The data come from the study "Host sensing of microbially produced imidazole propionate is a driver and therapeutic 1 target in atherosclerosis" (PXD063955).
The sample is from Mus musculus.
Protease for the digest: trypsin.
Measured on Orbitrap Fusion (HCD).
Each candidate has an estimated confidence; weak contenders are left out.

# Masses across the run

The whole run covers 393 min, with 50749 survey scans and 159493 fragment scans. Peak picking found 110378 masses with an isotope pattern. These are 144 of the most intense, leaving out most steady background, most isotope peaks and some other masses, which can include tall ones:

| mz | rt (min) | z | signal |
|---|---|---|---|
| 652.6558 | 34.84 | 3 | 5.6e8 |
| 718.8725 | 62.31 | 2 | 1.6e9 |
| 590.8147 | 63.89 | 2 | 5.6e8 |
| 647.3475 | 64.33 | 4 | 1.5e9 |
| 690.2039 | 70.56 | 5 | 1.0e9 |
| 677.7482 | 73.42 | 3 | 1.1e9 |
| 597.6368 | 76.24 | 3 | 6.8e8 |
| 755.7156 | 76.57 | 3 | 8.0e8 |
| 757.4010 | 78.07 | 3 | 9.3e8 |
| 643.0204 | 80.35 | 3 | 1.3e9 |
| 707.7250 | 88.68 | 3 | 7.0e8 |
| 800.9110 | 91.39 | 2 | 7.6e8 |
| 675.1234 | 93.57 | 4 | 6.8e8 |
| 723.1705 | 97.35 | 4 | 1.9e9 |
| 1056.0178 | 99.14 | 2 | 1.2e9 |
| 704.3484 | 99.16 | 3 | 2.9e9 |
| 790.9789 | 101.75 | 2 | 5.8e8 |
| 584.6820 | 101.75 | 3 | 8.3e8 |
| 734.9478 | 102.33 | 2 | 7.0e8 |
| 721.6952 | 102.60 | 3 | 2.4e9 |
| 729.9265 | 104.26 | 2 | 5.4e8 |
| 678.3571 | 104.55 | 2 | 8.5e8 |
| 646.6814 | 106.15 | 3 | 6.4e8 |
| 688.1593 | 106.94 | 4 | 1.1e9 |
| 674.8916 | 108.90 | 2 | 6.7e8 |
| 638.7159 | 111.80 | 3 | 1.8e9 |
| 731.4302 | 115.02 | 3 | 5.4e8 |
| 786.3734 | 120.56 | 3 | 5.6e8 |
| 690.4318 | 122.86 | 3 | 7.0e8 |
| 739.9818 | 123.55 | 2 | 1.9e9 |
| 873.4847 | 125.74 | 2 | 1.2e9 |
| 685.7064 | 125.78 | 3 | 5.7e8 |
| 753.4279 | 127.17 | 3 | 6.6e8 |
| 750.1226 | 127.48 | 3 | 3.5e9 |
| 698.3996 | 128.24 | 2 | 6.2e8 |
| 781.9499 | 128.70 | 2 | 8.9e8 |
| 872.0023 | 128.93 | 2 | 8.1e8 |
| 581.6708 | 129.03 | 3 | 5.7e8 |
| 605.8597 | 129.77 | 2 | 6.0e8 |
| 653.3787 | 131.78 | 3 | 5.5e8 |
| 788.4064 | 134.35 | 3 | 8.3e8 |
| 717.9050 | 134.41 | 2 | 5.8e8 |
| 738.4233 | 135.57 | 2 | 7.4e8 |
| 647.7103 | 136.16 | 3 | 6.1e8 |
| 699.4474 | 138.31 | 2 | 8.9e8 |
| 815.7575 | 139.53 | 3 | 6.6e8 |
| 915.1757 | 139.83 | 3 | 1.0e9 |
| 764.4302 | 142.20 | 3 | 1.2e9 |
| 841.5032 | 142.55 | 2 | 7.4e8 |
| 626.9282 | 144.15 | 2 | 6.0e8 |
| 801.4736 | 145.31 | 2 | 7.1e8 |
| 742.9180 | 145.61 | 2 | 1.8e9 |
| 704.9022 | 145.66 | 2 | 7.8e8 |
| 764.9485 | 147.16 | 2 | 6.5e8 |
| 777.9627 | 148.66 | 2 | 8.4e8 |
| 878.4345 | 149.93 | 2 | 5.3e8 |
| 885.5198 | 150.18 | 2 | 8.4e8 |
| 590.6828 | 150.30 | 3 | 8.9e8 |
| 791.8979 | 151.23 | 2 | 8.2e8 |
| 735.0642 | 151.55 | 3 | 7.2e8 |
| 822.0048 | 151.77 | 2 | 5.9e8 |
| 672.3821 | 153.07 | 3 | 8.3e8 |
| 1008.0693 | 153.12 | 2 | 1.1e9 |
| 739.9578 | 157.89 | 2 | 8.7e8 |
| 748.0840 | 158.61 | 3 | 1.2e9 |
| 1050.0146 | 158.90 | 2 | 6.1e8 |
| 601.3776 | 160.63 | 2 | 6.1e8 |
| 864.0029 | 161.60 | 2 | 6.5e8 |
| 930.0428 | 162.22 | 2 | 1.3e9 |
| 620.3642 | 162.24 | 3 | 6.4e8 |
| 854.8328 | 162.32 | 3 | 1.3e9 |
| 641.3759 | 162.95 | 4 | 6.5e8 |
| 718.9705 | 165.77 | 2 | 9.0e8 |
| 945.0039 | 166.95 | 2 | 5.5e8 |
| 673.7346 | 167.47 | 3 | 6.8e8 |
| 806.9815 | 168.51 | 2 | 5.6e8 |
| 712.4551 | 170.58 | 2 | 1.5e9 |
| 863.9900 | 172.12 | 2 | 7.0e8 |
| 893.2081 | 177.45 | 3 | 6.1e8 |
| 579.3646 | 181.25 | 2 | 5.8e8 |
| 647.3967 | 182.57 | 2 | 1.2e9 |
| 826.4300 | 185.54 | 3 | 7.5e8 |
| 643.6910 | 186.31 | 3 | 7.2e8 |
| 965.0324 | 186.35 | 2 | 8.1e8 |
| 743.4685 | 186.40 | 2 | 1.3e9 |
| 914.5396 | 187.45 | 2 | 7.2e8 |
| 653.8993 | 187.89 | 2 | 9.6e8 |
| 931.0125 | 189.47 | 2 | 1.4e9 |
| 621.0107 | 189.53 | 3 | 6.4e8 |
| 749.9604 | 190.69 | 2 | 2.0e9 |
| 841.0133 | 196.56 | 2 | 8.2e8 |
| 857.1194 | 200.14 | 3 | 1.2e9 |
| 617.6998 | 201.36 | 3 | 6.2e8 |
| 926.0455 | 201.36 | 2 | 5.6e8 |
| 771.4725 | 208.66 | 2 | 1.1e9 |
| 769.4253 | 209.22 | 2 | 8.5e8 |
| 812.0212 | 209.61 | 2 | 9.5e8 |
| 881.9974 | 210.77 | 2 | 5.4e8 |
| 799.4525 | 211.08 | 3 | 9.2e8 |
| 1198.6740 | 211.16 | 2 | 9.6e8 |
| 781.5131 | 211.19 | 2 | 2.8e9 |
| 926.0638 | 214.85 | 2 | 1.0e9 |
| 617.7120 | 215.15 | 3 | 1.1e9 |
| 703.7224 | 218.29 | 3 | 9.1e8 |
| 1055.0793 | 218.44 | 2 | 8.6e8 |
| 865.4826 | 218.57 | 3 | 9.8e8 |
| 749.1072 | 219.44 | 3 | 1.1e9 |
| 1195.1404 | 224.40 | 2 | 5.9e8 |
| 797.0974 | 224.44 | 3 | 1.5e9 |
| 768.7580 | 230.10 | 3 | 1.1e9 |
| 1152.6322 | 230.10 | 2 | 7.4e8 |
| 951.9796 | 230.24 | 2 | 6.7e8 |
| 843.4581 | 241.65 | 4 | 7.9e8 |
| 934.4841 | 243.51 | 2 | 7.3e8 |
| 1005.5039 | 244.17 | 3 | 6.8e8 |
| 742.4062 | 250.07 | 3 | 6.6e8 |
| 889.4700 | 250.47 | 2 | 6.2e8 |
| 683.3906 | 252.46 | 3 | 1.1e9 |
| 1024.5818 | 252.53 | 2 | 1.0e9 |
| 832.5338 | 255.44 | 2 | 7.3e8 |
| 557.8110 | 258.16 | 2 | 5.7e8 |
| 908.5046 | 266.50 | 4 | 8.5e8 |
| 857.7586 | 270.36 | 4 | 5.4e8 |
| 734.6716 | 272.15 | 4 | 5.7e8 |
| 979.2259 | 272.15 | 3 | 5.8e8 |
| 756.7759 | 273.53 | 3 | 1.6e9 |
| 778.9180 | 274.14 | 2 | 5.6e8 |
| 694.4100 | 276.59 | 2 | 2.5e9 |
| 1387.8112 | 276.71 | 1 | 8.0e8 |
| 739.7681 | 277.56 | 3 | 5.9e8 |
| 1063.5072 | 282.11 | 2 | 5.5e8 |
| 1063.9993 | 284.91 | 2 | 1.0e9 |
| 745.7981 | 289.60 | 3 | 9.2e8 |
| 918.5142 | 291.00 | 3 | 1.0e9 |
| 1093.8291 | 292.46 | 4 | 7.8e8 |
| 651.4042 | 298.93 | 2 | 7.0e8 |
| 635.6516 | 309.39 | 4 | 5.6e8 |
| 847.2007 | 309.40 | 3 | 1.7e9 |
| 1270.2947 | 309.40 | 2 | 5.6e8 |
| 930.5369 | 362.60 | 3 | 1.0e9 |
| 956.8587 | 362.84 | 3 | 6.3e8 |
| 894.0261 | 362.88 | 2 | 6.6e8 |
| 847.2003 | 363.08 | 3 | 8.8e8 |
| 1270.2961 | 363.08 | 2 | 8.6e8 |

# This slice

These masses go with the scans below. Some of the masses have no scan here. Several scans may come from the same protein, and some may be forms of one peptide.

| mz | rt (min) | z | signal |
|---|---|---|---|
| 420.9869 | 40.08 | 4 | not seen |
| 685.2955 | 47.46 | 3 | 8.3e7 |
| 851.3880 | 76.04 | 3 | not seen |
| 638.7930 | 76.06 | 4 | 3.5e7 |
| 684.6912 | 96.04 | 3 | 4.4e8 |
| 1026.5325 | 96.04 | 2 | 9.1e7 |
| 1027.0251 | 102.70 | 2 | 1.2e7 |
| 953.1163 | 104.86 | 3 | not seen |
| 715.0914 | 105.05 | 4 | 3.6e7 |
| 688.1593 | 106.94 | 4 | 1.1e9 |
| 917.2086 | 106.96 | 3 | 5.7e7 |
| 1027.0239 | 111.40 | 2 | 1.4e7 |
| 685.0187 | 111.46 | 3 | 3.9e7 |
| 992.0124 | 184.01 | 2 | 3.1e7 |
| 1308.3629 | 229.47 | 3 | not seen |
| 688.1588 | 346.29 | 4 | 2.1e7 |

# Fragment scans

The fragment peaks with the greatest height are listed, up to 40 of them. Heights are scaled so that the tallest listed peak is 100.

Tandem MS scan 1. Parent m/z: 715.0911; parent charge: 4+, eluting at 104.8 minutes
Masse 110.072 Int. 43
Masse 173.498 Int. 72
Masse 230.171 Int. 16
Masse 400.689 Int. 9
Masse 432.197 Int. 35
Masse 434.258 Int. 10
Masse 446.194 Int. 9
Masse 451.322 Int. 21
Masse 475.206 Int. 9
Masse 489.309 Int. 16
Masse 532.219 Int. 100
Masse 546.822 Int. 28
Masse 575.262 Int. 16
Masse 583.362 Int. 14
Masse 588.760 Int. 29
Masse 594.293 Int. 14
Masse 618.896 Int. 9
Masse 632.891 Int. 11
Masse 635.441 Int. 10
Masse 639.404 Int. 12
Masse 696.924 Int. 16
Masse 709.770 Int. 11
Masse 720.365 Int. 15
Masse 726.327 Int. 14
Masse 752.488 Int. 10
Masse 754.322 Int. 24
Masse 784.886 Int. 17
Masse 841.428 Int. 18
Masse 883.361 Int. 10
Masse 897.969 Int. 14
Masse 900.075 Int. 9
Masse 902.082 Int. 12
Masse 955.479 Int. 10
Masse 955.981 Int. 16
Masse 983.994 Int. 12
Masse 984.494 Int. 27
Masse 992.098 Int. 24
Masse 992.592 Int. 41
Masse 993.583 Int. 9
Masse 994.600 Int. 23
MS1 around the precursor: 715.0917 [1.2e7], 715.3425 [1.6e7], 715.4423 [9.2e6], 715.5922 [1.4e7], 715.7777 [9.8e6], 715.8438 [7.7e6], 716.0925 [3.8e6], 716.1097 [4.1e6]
Top hit: unassigned

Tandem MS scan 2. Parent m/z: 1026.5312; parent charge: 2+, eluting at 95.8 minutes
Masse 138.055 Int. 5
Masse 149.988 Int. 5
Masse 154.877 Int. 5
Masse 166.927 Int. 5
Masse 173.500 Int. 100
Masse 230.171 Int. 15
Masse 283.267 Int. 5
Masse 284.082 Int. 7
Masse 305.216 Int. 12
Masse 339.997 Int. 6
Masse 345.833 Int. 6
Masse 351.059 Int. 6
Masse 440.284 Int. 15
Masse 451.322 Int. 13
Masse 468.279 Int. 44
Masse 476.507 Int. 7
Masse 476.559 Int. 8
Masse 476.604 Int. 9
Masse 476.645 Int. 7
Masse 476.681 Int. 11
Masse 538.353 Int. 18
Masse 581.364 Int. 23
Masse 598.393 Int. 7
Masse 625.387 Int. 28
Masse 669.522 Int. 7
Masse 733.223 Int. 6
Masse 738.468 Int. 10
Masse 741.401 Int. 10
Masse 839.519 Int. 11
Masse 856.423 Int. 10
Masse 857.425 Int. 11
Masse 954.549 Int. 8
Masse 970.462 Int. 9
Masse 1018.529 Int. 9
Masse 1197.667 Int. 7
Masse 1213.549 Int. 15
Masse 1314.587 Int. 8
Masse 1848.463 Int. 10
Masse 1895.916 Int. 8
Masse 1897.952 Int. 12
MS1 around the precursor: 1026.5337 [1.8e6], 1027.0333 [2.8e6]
Top hit: (tmtpro)-YIC(cam)DNQDTISSK(tmtpro)
Confidence: near certain
Alternative assignments: nothing close
Source protein: Albumin (ALB, P02769, Bos taurus), a common contaminant
Peaks accounted for: 468.279 -> b1; 625.387 -> y3; 581.364 -> b2; 538.353 -> y2; 440.284 -> a1; 1213.549 -> b7; 451.322 -> y1; 305.216 -> whole tag; 857.425 -> b4 isotope; 839.519 -> y5; 856.423 -> b4; 741.401 -> b3; 738.468 -> y4; 970.462 -> b5; 1314.587 -> b8; 954.549 -> y6

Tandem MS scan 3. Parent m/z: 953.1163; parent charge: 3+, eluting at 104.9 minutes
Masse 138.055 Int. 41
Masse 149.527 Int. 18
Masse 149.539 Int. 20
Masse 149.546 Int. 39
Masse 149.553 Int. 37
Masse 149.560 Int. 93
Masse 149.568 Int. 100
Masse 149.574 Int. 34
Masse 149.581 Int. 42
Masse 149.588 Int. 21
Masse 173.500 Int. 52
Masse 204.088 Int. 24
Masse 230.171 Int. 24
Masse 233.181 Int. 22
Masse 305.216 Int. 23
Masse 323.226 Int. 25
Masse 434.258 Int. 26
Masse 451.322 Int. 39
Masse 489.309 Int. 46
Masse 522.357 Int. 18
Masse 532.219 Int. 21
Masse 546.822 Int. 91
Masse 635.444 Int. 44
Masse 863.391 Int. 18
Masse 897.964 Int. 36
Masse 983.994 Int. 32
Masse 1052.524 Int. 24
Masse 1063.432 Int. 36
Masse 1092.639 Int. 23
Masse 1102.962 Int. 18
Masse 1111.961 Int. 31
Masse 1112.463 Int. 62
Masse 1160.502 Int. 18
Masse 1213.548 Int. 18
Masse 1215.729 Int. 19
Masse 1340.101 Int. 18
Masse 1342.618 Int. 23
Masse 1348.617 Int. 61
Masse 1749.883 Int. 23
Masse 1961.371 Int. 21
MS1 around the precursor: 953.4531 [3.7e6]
Top hit: none found

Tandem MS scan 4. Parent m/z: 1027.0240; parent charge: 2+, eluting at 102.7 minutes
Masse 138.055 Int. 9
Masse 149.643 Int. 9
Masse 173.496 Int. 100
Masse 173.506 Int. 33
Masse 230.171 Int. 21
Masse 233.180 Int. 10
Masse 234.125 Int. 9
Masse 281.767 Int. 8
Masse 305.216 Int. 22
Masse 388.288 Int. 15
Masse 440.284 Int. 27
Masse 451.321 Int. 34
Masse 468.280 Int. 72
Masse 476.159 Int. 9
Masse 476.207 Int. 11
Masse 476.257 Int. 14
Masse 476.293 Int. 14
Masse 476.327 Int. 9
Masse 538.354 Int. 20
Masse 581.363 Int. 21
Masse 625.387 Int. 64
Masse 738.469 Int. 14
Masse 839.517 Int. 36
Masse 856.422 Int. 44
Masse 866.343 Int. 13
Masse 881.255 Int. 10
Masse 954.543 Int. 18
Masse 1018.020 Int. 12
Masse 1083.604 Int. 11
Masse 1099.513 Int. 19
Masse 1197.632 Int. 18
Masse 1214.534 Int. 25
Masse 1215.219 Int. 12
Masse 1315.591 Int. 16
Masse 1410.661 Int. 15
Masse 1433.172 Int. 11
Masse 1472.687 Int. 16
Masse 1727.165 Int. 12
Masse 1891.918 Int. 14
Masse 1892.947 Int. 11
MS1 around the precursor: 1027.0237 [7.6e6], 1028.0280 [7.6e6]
Compared with scan 2, this peptide measures about 0.99 Da heavier. Recurring here: that scan's b2, b4, y1, y2, y3, y4, y5 and y6. Moved by the same mass: scan 2's b7 to 1214.534, b8 to 1315.591.
Top hit: (tmtpro)-YIC(cam)DNQ(deam)DTISSK(tmtpro)
Confidence: very likely
Alternative assignments: (tmtpro)-YIC(cam)DN(deam)QDTISSK(tmtpro), long shot
Source protein: Albumin (ALB, P02769, Bos taurus), a common contaminant
Peaks accounted for under the best match: 468.280 -> b1; 625.387 -> y3; 856.422 -> b4; 839.517 -> y5; 451.321 -> y1; 440.284 -> a1; 1214.534 -> b7; 305.216 -> whole tag; 581.363 -> b2; 538.354 -> y2; 1099.513 -> b6; 1197.632 -> y8; 954.543 -> y6; 1472.687 -> y10; 1315.591 -> b8; 1410.661 -> b9-H2O; 738.469 -> y4; 1018.020 -> parent-H2O++

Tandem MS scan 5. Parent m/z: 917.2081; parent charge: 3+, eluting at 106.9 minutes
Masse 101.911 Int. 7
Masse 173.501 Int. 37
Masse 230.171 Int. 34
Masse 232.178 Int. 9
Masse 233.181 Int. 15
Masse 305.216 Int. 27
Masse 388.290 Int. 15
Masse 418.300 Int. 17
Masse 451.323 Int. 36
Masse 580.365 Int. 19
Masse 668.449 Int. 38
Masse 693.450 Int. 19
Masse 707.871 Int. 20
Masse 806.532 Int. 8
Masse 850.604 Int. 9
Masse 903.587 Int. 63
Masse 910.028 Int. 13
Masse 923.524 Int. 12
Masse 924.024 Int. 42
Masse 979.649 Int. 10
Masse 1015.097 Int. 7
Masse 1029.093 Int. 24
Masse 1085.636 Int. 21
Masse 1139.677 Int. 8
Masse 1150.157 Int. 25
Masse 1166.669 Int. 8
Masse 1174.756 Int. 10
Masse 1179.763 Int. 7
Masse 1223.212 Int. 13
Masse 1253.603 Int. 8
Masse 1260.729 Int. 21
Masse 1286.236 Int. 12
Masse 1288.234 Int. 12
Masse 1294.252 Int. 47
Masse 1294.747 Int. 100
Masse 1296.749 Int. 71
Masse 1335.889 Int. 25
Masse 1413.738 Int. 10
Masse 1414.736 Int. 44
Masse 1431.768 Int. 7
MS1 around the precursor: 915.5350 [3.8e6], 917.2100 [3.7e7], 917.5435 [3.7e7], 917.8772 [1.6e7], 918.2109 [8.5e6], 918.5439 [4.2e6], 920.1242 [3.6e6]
Top hit: (tmtpro)-LK(tmtpro)EC(cam)C(cam)DK(tmtpro)PLLEK(tmtpro)
Confidence: near certain
Alternative assignments: nothing close
Source protein: Albumin (ALB, P02769, Bos taurus), a common contaminant
Peaks accounted for: 903.587 -> y5; 1414.736 -> b6; 924.024 -> b7++; 668.449 -> y6++; 451.323 -> y1; 305.216 -> whole tag; 1150.157 -> b11++; 1335.889 -> y6; 1029.093 -> b9++; 1085.636 -> b10++; 707.871 -> b6++; 580.365 -> y2; 693.450 -> y3; 418.300 -> b1; 979.649 -> b3; 850.604 -> b2; 806.532 -> y4; 1166.669 -> y11++; 1139.677 -> b4

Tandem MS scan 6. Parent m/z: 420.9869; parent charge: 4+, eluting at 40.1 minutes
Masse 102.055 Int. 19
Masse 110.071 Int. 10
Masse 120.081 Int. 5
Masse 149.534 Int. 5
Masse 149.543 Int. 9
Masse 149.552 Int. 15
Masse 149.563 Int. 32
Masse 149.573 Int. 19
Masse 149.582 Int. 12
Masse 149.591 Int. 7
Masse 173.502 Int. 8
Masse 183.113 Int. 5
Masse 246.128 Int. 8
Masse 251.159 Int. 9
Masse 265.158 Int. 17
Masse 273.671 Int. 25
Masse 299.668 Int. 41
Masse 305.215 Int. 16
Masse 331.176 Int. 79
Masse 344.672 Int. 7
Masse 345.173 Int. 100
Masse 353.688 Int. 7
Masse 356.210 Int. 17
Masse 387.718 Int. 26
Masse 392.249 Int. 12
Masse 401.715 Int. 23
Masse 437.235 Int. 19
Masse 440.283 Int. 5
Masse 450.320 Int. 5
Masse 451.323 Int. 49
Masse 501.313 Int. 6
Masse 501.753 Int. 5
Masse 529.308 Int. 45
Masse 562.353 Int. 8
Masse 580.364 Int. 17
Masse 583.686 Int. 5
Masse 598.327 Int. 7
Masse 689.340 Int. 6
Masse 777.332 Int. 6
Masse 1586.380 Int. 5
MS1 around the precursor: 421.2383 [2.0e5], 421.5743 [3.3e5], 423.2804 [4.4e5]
Top hit: (tmtpro)-SHC(cam)IAEVEK(tmtpro)
Confidence: near certain
Alternative assignments: nothing close
Source protein: Albumin (ALB, P02769, Bos taurus), a common contaminant
Peaks accounted for: 345.173 -> b3++; 451.323 -> y1; 529.308 -> b2; 401.715 -> b4++; 102.055 -> imm. E; 437.235 -> b5++; 580.364 -> y2; 265.158 -> b2++; 305.215 -> whole tag; 392.249 -> b1; 110.071 -> imm. H; 562.353 -> y2-H2O; 501.313 -> a2; 689.340 -> b3; 501.753 -> b6++

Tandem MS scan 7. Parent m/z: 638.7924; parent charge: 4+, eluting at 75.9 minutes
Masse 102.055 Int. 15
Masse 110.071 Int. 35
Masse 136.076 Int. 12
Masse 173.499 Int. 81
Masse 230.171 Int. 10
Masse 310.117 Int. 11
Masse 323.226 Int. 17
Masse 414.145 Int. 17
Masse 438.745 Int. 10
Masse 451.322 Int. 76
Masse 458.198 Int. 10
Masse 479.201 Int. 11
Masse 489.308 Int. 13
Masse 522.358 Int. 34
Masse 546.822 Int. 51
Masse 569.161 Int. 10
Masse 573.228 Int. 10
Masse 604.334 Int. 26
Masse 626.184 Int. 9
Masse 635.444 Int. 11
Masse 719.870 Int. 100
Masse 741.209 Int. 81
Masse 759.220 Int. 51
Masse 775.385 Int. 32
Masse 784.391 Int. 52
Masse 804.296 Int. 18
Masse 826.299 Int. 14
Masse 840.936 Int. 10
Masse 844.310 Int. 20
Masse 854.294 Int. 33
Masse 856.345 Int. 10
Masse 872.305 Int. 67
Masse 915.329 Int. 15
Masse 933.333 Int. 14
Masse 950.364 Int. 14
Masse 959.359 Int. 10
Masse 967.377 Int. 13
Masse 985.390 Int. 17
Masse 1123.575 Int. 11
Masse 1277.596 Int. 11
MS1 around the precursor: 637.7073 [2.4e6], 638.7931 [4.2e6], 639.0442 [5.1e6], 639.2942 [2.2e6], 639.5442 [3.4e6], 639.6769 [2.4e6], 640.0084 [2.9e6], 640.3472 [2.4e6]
Top hit: EC(cam)C(cam)HGDLLEC(cam)ADDRADLAK(tmtpro)
Confidence: near certain
Alternative assignments: nothing close
Source protein: Albumin (ALB, P02769, Bos taurus), a common contaminant
Peaks accounted for: 719.870 -> y10++; 741.209 -> b6-H2O; 451.322 -> y1; 872.305 -> b7; 784.391 -> y11++; 759.220 -> b6; 546.822 -> y7++; 110.071 -> imm. H; 522.358 -> y2; 854.294 -> b7-H2O; 775.385 -> y11-H2O++; 604.334 -> y8++; 844.310 -> a7; 985.390 -> b8; 102.055 -> a1; 950.364 -> b16-H2O++; 967.377 -> b8-H2O; 489.308 -> y6++; 310.117 -> int HGD; 635.444 -> y3; 840.936 -> y12++; 458.198 -> int ADDR; 569.161 -> b4-H2O; 959.359 -> b16++; 626.184 -> b5-H2O

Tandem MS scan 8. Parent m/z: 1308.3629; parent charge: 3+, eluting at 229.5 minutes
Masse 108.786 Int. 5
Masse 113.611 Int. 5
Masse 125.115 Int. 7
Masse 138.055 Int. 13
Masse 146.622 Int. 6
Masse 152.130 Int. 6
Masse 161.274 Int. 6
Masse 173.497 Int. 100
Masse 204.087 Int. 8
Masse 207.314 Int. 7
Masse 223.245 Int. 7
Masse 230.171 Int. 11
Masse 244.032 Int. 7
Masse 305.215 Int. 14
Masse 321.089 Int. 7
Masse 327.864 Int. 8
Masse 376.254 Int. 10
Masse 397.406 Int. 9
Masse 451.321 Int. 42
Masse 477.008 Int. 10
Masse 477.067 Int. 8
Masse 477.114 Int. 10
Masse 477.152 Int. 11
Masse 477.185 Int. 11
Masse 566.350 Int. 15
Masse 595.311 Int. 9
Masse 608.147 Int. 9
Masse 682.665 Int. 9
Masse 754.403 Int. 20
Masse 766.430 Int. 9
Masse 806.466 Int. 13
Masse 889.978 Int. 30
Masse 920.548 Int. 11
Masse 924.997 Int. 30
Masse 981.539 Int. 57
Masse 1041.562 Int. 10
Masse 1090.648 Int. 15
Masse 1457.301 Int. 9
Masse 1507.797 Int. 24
Top hit: (tmtpro)-SHC(cam)IAEVEK(tmtpro)DAIPENLPPLTADFAEDK(tmtpro) as its M+1 isotope
Confidence: toss-up
Alternative assignments: nothing close
Source protein: Albumin (ALB, P02769, Bos taurus), a common contaminant, if the peptide is right
Peaks accounted for: 981.539 -> b12++; 451.321 -> y1; 924.997 -> b11++; 1507.797 -> y11; 754.403 -> y11++; 566.350 -> y2; 305.215 -> whole tag; 766.430 -> y4; 595.311 -> int PPLTAD

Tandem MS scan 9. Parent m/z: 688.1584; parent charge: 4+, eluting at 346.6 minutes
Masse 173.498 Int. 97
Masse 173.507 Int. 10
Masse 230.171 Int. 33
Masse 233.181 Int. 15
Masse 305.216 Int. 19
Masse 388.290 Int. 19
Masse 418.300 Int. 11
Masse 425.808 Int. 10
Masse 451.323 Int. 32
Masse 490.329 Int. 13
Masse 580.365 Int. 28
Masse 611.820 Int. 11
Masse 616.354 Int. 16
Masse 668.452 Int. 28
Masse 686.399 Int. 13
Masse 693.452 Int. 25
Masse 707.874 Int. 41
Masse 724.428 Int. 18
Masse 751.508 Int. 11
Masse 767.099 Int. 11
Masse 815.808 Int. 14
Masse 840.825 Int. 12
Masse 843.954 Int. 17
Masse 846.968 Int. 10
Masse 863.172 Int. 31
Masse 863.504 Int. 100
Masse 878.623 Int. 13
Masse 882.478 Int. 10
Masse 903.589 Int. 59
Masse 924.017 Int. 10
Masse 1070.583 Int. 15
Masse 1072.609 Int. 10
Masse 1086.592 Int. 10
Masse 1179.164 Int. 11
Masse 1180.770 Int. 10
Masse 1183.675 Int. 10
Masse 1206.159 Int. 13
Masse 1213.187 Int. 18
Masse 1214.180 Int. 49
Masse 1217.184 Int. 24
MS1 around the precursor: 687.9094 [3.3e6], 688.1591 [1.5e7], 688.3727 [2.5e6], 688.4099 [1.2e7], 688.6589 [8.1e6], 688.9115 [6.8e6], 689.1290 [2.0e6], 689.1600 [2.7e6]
The same neutral mass as scan 5, in a different charge state, but 240 min later. Recurring here: that scan's b1, b6++, y1, y2, y3, y5 and y6++.
Top hit: (tmtpro)-LK(tmtpro)EC(cam)C(cam)DK(tmtpro)PLLEK(tmtpro)
Confidence: near certain
Alternative assignments: nothing close
Source protein: Albumin (ALB, P02769, Bos taurus), a common contaminant
Peaks accounted for: 903.589 -> y5; 707.874 -> b6++; 451.323 -> y1; 668.452 -> y6++; 580.365 -> y2; 693.452 -> y3; 305.216 -> whole tag; 616.354 -> b7+++; 490.329 -> b3++; 686.399 -> b9+++; 418.300 -> b1; 425.808 -> b2++

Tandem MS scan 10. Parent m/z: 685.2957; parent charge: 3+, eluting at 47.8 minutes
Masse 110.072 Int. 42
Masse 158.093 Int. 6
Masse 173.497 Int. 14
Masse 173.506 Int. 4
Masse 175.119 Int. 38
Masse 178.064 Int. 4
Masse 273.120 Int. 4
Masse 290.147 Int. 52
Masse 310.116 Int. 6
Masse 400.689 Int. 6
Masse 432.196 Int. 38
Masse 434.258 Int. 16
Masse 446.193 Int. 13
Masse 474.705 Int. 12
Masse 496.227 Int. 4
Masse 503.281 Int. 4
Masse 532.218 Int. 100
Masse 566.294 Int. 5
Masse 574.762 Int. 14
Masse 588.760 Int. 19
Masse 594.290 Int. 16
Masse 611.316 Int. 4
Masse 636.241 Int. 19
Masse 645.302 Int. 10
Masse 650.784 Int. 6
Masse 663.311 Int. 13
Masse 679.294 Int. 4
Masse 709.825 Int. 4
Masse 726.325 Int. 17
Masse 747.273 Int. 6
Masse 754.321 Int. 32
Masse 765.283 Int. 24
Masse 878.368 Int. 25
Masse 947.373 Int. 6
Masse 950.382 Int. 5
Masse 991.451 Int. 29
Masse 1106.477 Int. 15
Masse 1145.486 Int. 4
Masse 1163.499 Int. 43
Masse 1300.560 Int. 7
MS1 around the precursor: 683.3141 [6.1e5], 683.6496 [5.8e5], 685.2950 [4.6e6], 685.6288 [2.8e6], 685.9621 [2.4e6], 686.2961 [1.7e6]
Top hit: (tmtpro)-EC(cam)C(cam)HGDLLEC(cam)ADDR
Confidence: near certain
Alternative assignments: nothing close
Source protein: Albumin (ALB, P02769, Bos taurus), a common contaminant
Peaks accounted for: 532.218 -> b6++; 290.147 -> y2; 1163.499 -> y10; 110.072 -> imm. H; 175.119 -> y1; 754.321 -> b3; 991.451 -> y8; 878.368 -> y7; 765.283 -> y6; 588.760 -> b7++; 636.241 -> y5; 726.325 -> a3; 434.258 -> b1; 594.290 -> b2; 1106.477 -> y9; 446.193 -> b4++; 474.705 -> b5++; 645.302 -> b8++; 1300.560 -> y11; 650.784 -> y11++; 158.093 -> y1-NH3; 310.116 -> int HGD; 747.273 -> y6-H2O; 566.294 -> a2; 273.120 -> y2-NH3; 709.825 -> b9++; 1145.486 -> y10-H2O; 496.227 -> y8++; 679.294 -> parent-H2O+++

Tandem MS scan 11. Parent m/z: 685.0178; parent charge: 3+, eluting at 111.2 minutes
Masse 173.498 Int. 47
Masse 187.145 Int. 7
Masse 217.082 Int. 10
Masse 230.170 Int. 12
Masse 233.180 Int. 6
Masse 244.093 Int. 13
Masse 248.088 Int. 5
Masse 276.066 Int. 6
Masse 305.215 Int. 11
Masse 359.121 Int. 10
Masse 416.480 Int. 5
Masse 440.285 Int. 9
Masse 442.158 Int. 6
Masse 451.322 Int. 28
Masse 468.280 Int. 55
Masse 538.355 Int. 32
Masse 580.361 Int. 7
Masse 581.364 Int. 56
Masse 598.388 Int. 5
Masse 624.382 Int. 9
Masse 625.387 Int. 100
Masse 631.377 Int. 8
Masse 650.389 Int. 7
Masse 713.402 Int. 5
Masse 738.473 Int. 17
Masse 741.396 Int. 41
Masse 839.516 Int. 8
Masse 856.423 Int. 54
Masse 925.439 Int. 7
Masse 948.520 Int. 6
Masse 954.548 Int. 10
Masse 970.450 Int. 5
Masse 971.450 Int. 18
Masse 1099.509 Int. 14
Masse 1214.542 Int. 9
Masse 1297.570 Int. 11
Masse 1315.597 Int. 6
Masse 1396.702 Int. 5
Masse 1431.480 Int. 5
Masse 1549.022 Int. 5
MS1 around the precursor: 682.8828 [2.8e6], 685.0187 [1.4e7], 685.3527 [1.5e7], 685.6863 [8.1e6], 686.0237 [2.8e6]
Same neutral mass as scan 4, at another charge, but 9 min later. A modification may sit on another residue here, which would move the fragments between the two sites. Recurring here: scan 4's b7, b8, y1, y2, y3, y4, y5 and y6.
Top hit: (tmtpro)-YIC(cam)DN(deam)QDTISSK(tmtpro)
Confidence: very likely
Alternative assignments: (tmtpro)-YIC(cam)DNQ(deam)DTISSK(tmtpro), long shot
Source protein: Albumin (ALB, P02769, Bos taurus), a common contaminant
Peaks accounted for under the best match: 625.387 -> y3; 581.364 -> b2; 468.280 -> b1; 856.423 -> b4; 741.396 -> b3; 538.355 -> y2; 451.322 -> y1; 971.450 -> b5; 738.473 -> y4; 1099.509 -> b6; 244.093 -> int N(deam)Q; 305.215 -> whole tag; 1297.570 -> b8-H2O; 217.082 -> int DT; 954.548 -> y6; 359.121 -> int DN(deam)Q; 440.285 -> a1; 1214.542 -> b7; 839.516 -> y5; 1315.597 -> b8; 276.066 -> int C(cam)D; 713.402 -> a3

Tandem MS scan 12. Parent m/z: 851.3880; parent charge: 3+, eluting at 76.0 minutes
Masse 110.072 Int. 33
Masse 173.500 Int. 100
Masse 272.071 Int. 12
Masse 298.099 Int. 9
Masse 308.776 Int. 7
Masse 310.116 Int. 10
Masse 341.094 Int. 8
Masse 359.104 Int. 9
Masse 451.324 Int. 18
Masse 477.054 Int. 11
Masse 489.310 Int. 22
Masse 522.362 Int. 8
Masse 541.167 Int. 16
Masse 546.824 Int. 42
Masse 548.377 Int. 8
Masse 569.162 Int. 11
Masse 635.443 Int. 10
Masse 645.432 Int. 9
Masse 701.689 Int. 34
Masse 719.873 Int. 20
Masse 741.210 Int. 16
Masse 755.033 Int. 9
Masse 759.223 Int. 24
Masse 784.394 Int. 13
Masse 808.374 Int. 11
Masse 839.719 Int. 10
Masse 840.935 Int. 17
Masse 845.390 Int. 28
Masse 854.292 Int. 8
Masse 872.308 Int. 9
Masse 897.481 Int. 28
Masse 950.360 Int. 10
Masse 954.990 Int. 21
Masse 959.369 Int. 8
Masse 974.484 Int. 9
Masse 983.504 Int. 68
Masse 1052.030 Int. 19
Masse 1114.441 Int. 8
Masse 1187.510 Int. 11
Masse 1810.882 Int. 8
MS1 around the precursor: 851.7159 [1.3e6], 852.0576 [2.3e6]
Same neutral mass as scan 7, at another charge and at about the same time. Shared peaks include scan 7's y1, y2, y3, y6++, y7++, y10++, y11++ and y12++.
Top hit: EC(cam)C(cam)HGDLLEC(cam)ADDRADLAK(tmtpro)
Confidence: near certain
Alternative assignments: nothing close
Source protein: Albumin (ALB, P02769, Bos taurus), a common contaminant
Peaks accounted for: 983.504 -> y15++; 546.824 -> y7++; 701.689 -> y16+++; 110.072 -> imm. H; 845.390 -> parent-H2O+++; 897.481 -> y13++; 759.223 -> b6; 489.310 -> y6++; 954.990 -> y14++; 719.873 -> y10++; 1052.030 -> y16++; 451.324 -> y1; 840.935 -> y12++; 741.210 -> b6-H2O; 784.394 -> y11++; 272.071 -> b2-H2O; 569.162 -> b4-H2O; 808.374 -> y18+++; 635.443 -> y3; 310.116 -> int HGD; 950.360 -> b16-H2O++; 872.308 -> b7; 298.099 -> int C(cam)H; 755.033 -> y17+++; 959.369 -> b16++; 1114.441 -> b9; 854.292 -> b7-H2O; 522.362 -> y2

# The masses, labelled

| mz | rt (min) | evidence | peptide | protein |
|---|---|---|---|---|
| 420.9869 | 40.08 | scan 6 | (tmtpro)-SHC(cam)IAEVEK(tmtpro) | ALB of Bos taurus, a contaminant |
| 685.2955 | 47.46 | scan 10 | (tmtpro)-EC(cam)C(cam)HGDLLEC(cam)ADDR | ALB of Bos taurus, a contaminant |
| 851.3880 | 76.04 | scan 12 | EC(cam)C(cam)HGDLLEC(cam)ADDRADLAK(tmtpro) | ALB of Bos taurus, a contaminant |
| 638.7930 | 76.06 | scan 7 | EC(cam)C(cam)HGDLLEC(cam)ADDRADLAK(tmtpro) | ALB of Bos taurus, a contaminant |
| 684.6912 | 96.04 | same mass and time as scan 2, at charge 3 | (tmtpro)-YIC(cam)DNQDTISSK(tmtpro) | ALB of Bos taurus, a contaminant |
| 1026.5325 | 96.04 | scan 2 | (tmtpro)-YIC(cam)DNQDTISSK(tmtpro) | ALB of Bos taurus, a contaminant |
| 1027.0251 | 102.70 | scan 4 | (tmtpro)-YIC(cam)DNQ(deam)DTISSK(tmtpro) (site uncertain) | ALB of Bos taurus, a contaminant |
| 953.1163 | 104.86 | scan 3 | unknown | - |
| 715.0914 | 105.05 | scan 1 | unknown | - |
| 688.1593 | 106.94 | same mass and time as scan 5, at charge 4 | (tmtpro)-LK(tmtpro)EC(cam)C(cam)DK(tmtpro)PLLEK(tmtpro) | ALB of Bos taurus, a contaminant |
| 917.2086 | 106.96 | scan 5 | (tmtpro)-LK(tmtpro)EC(cam)C(cam)DK(tmtpro)PLLEK(tmtpro) | ALB of Bos taurus, a contaminant |
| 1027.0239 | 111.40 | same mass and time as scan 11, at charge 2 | (tmtpro)-YIC(cam)DN(deam)QDTISSK(tmtpro) (site uncertain) | ALB of Bos taurus, a contaminant |
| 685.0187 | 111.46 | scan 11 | (tmtpro)-YIC(cam)DN(deam)QDTISSK(tmtpro) (site uncertain) | ALB of Bos taurus, a contaminant |
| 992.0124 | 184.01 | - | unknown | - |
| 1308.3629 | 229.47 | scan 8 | (tmtpro)-SHC(cam)IAEVEK(tmtpro)DAIPENLPPLTADFAEDK(tmtpro) as its M+1 isotope (uncertain) | ALB of Bos taurus, a contaminant, if the peptide is right |
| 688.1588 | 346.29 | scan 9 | (tmtpro)-LK(tmtpro)EC(cam)C(cam)DK(tmtpro)PLLEK(tmtpro) | ALB of Bos taurus, a contaminant |

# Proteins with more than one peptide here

- Scans 2, 4, 5, 6, 7, 9, 10, 11 and 12: 5 peptides of Albumin (ALB, P02769, Bos taurus), a common contaminant. These scans cover residues 267-318 of its 607 residues. Scan 8 may belong here too.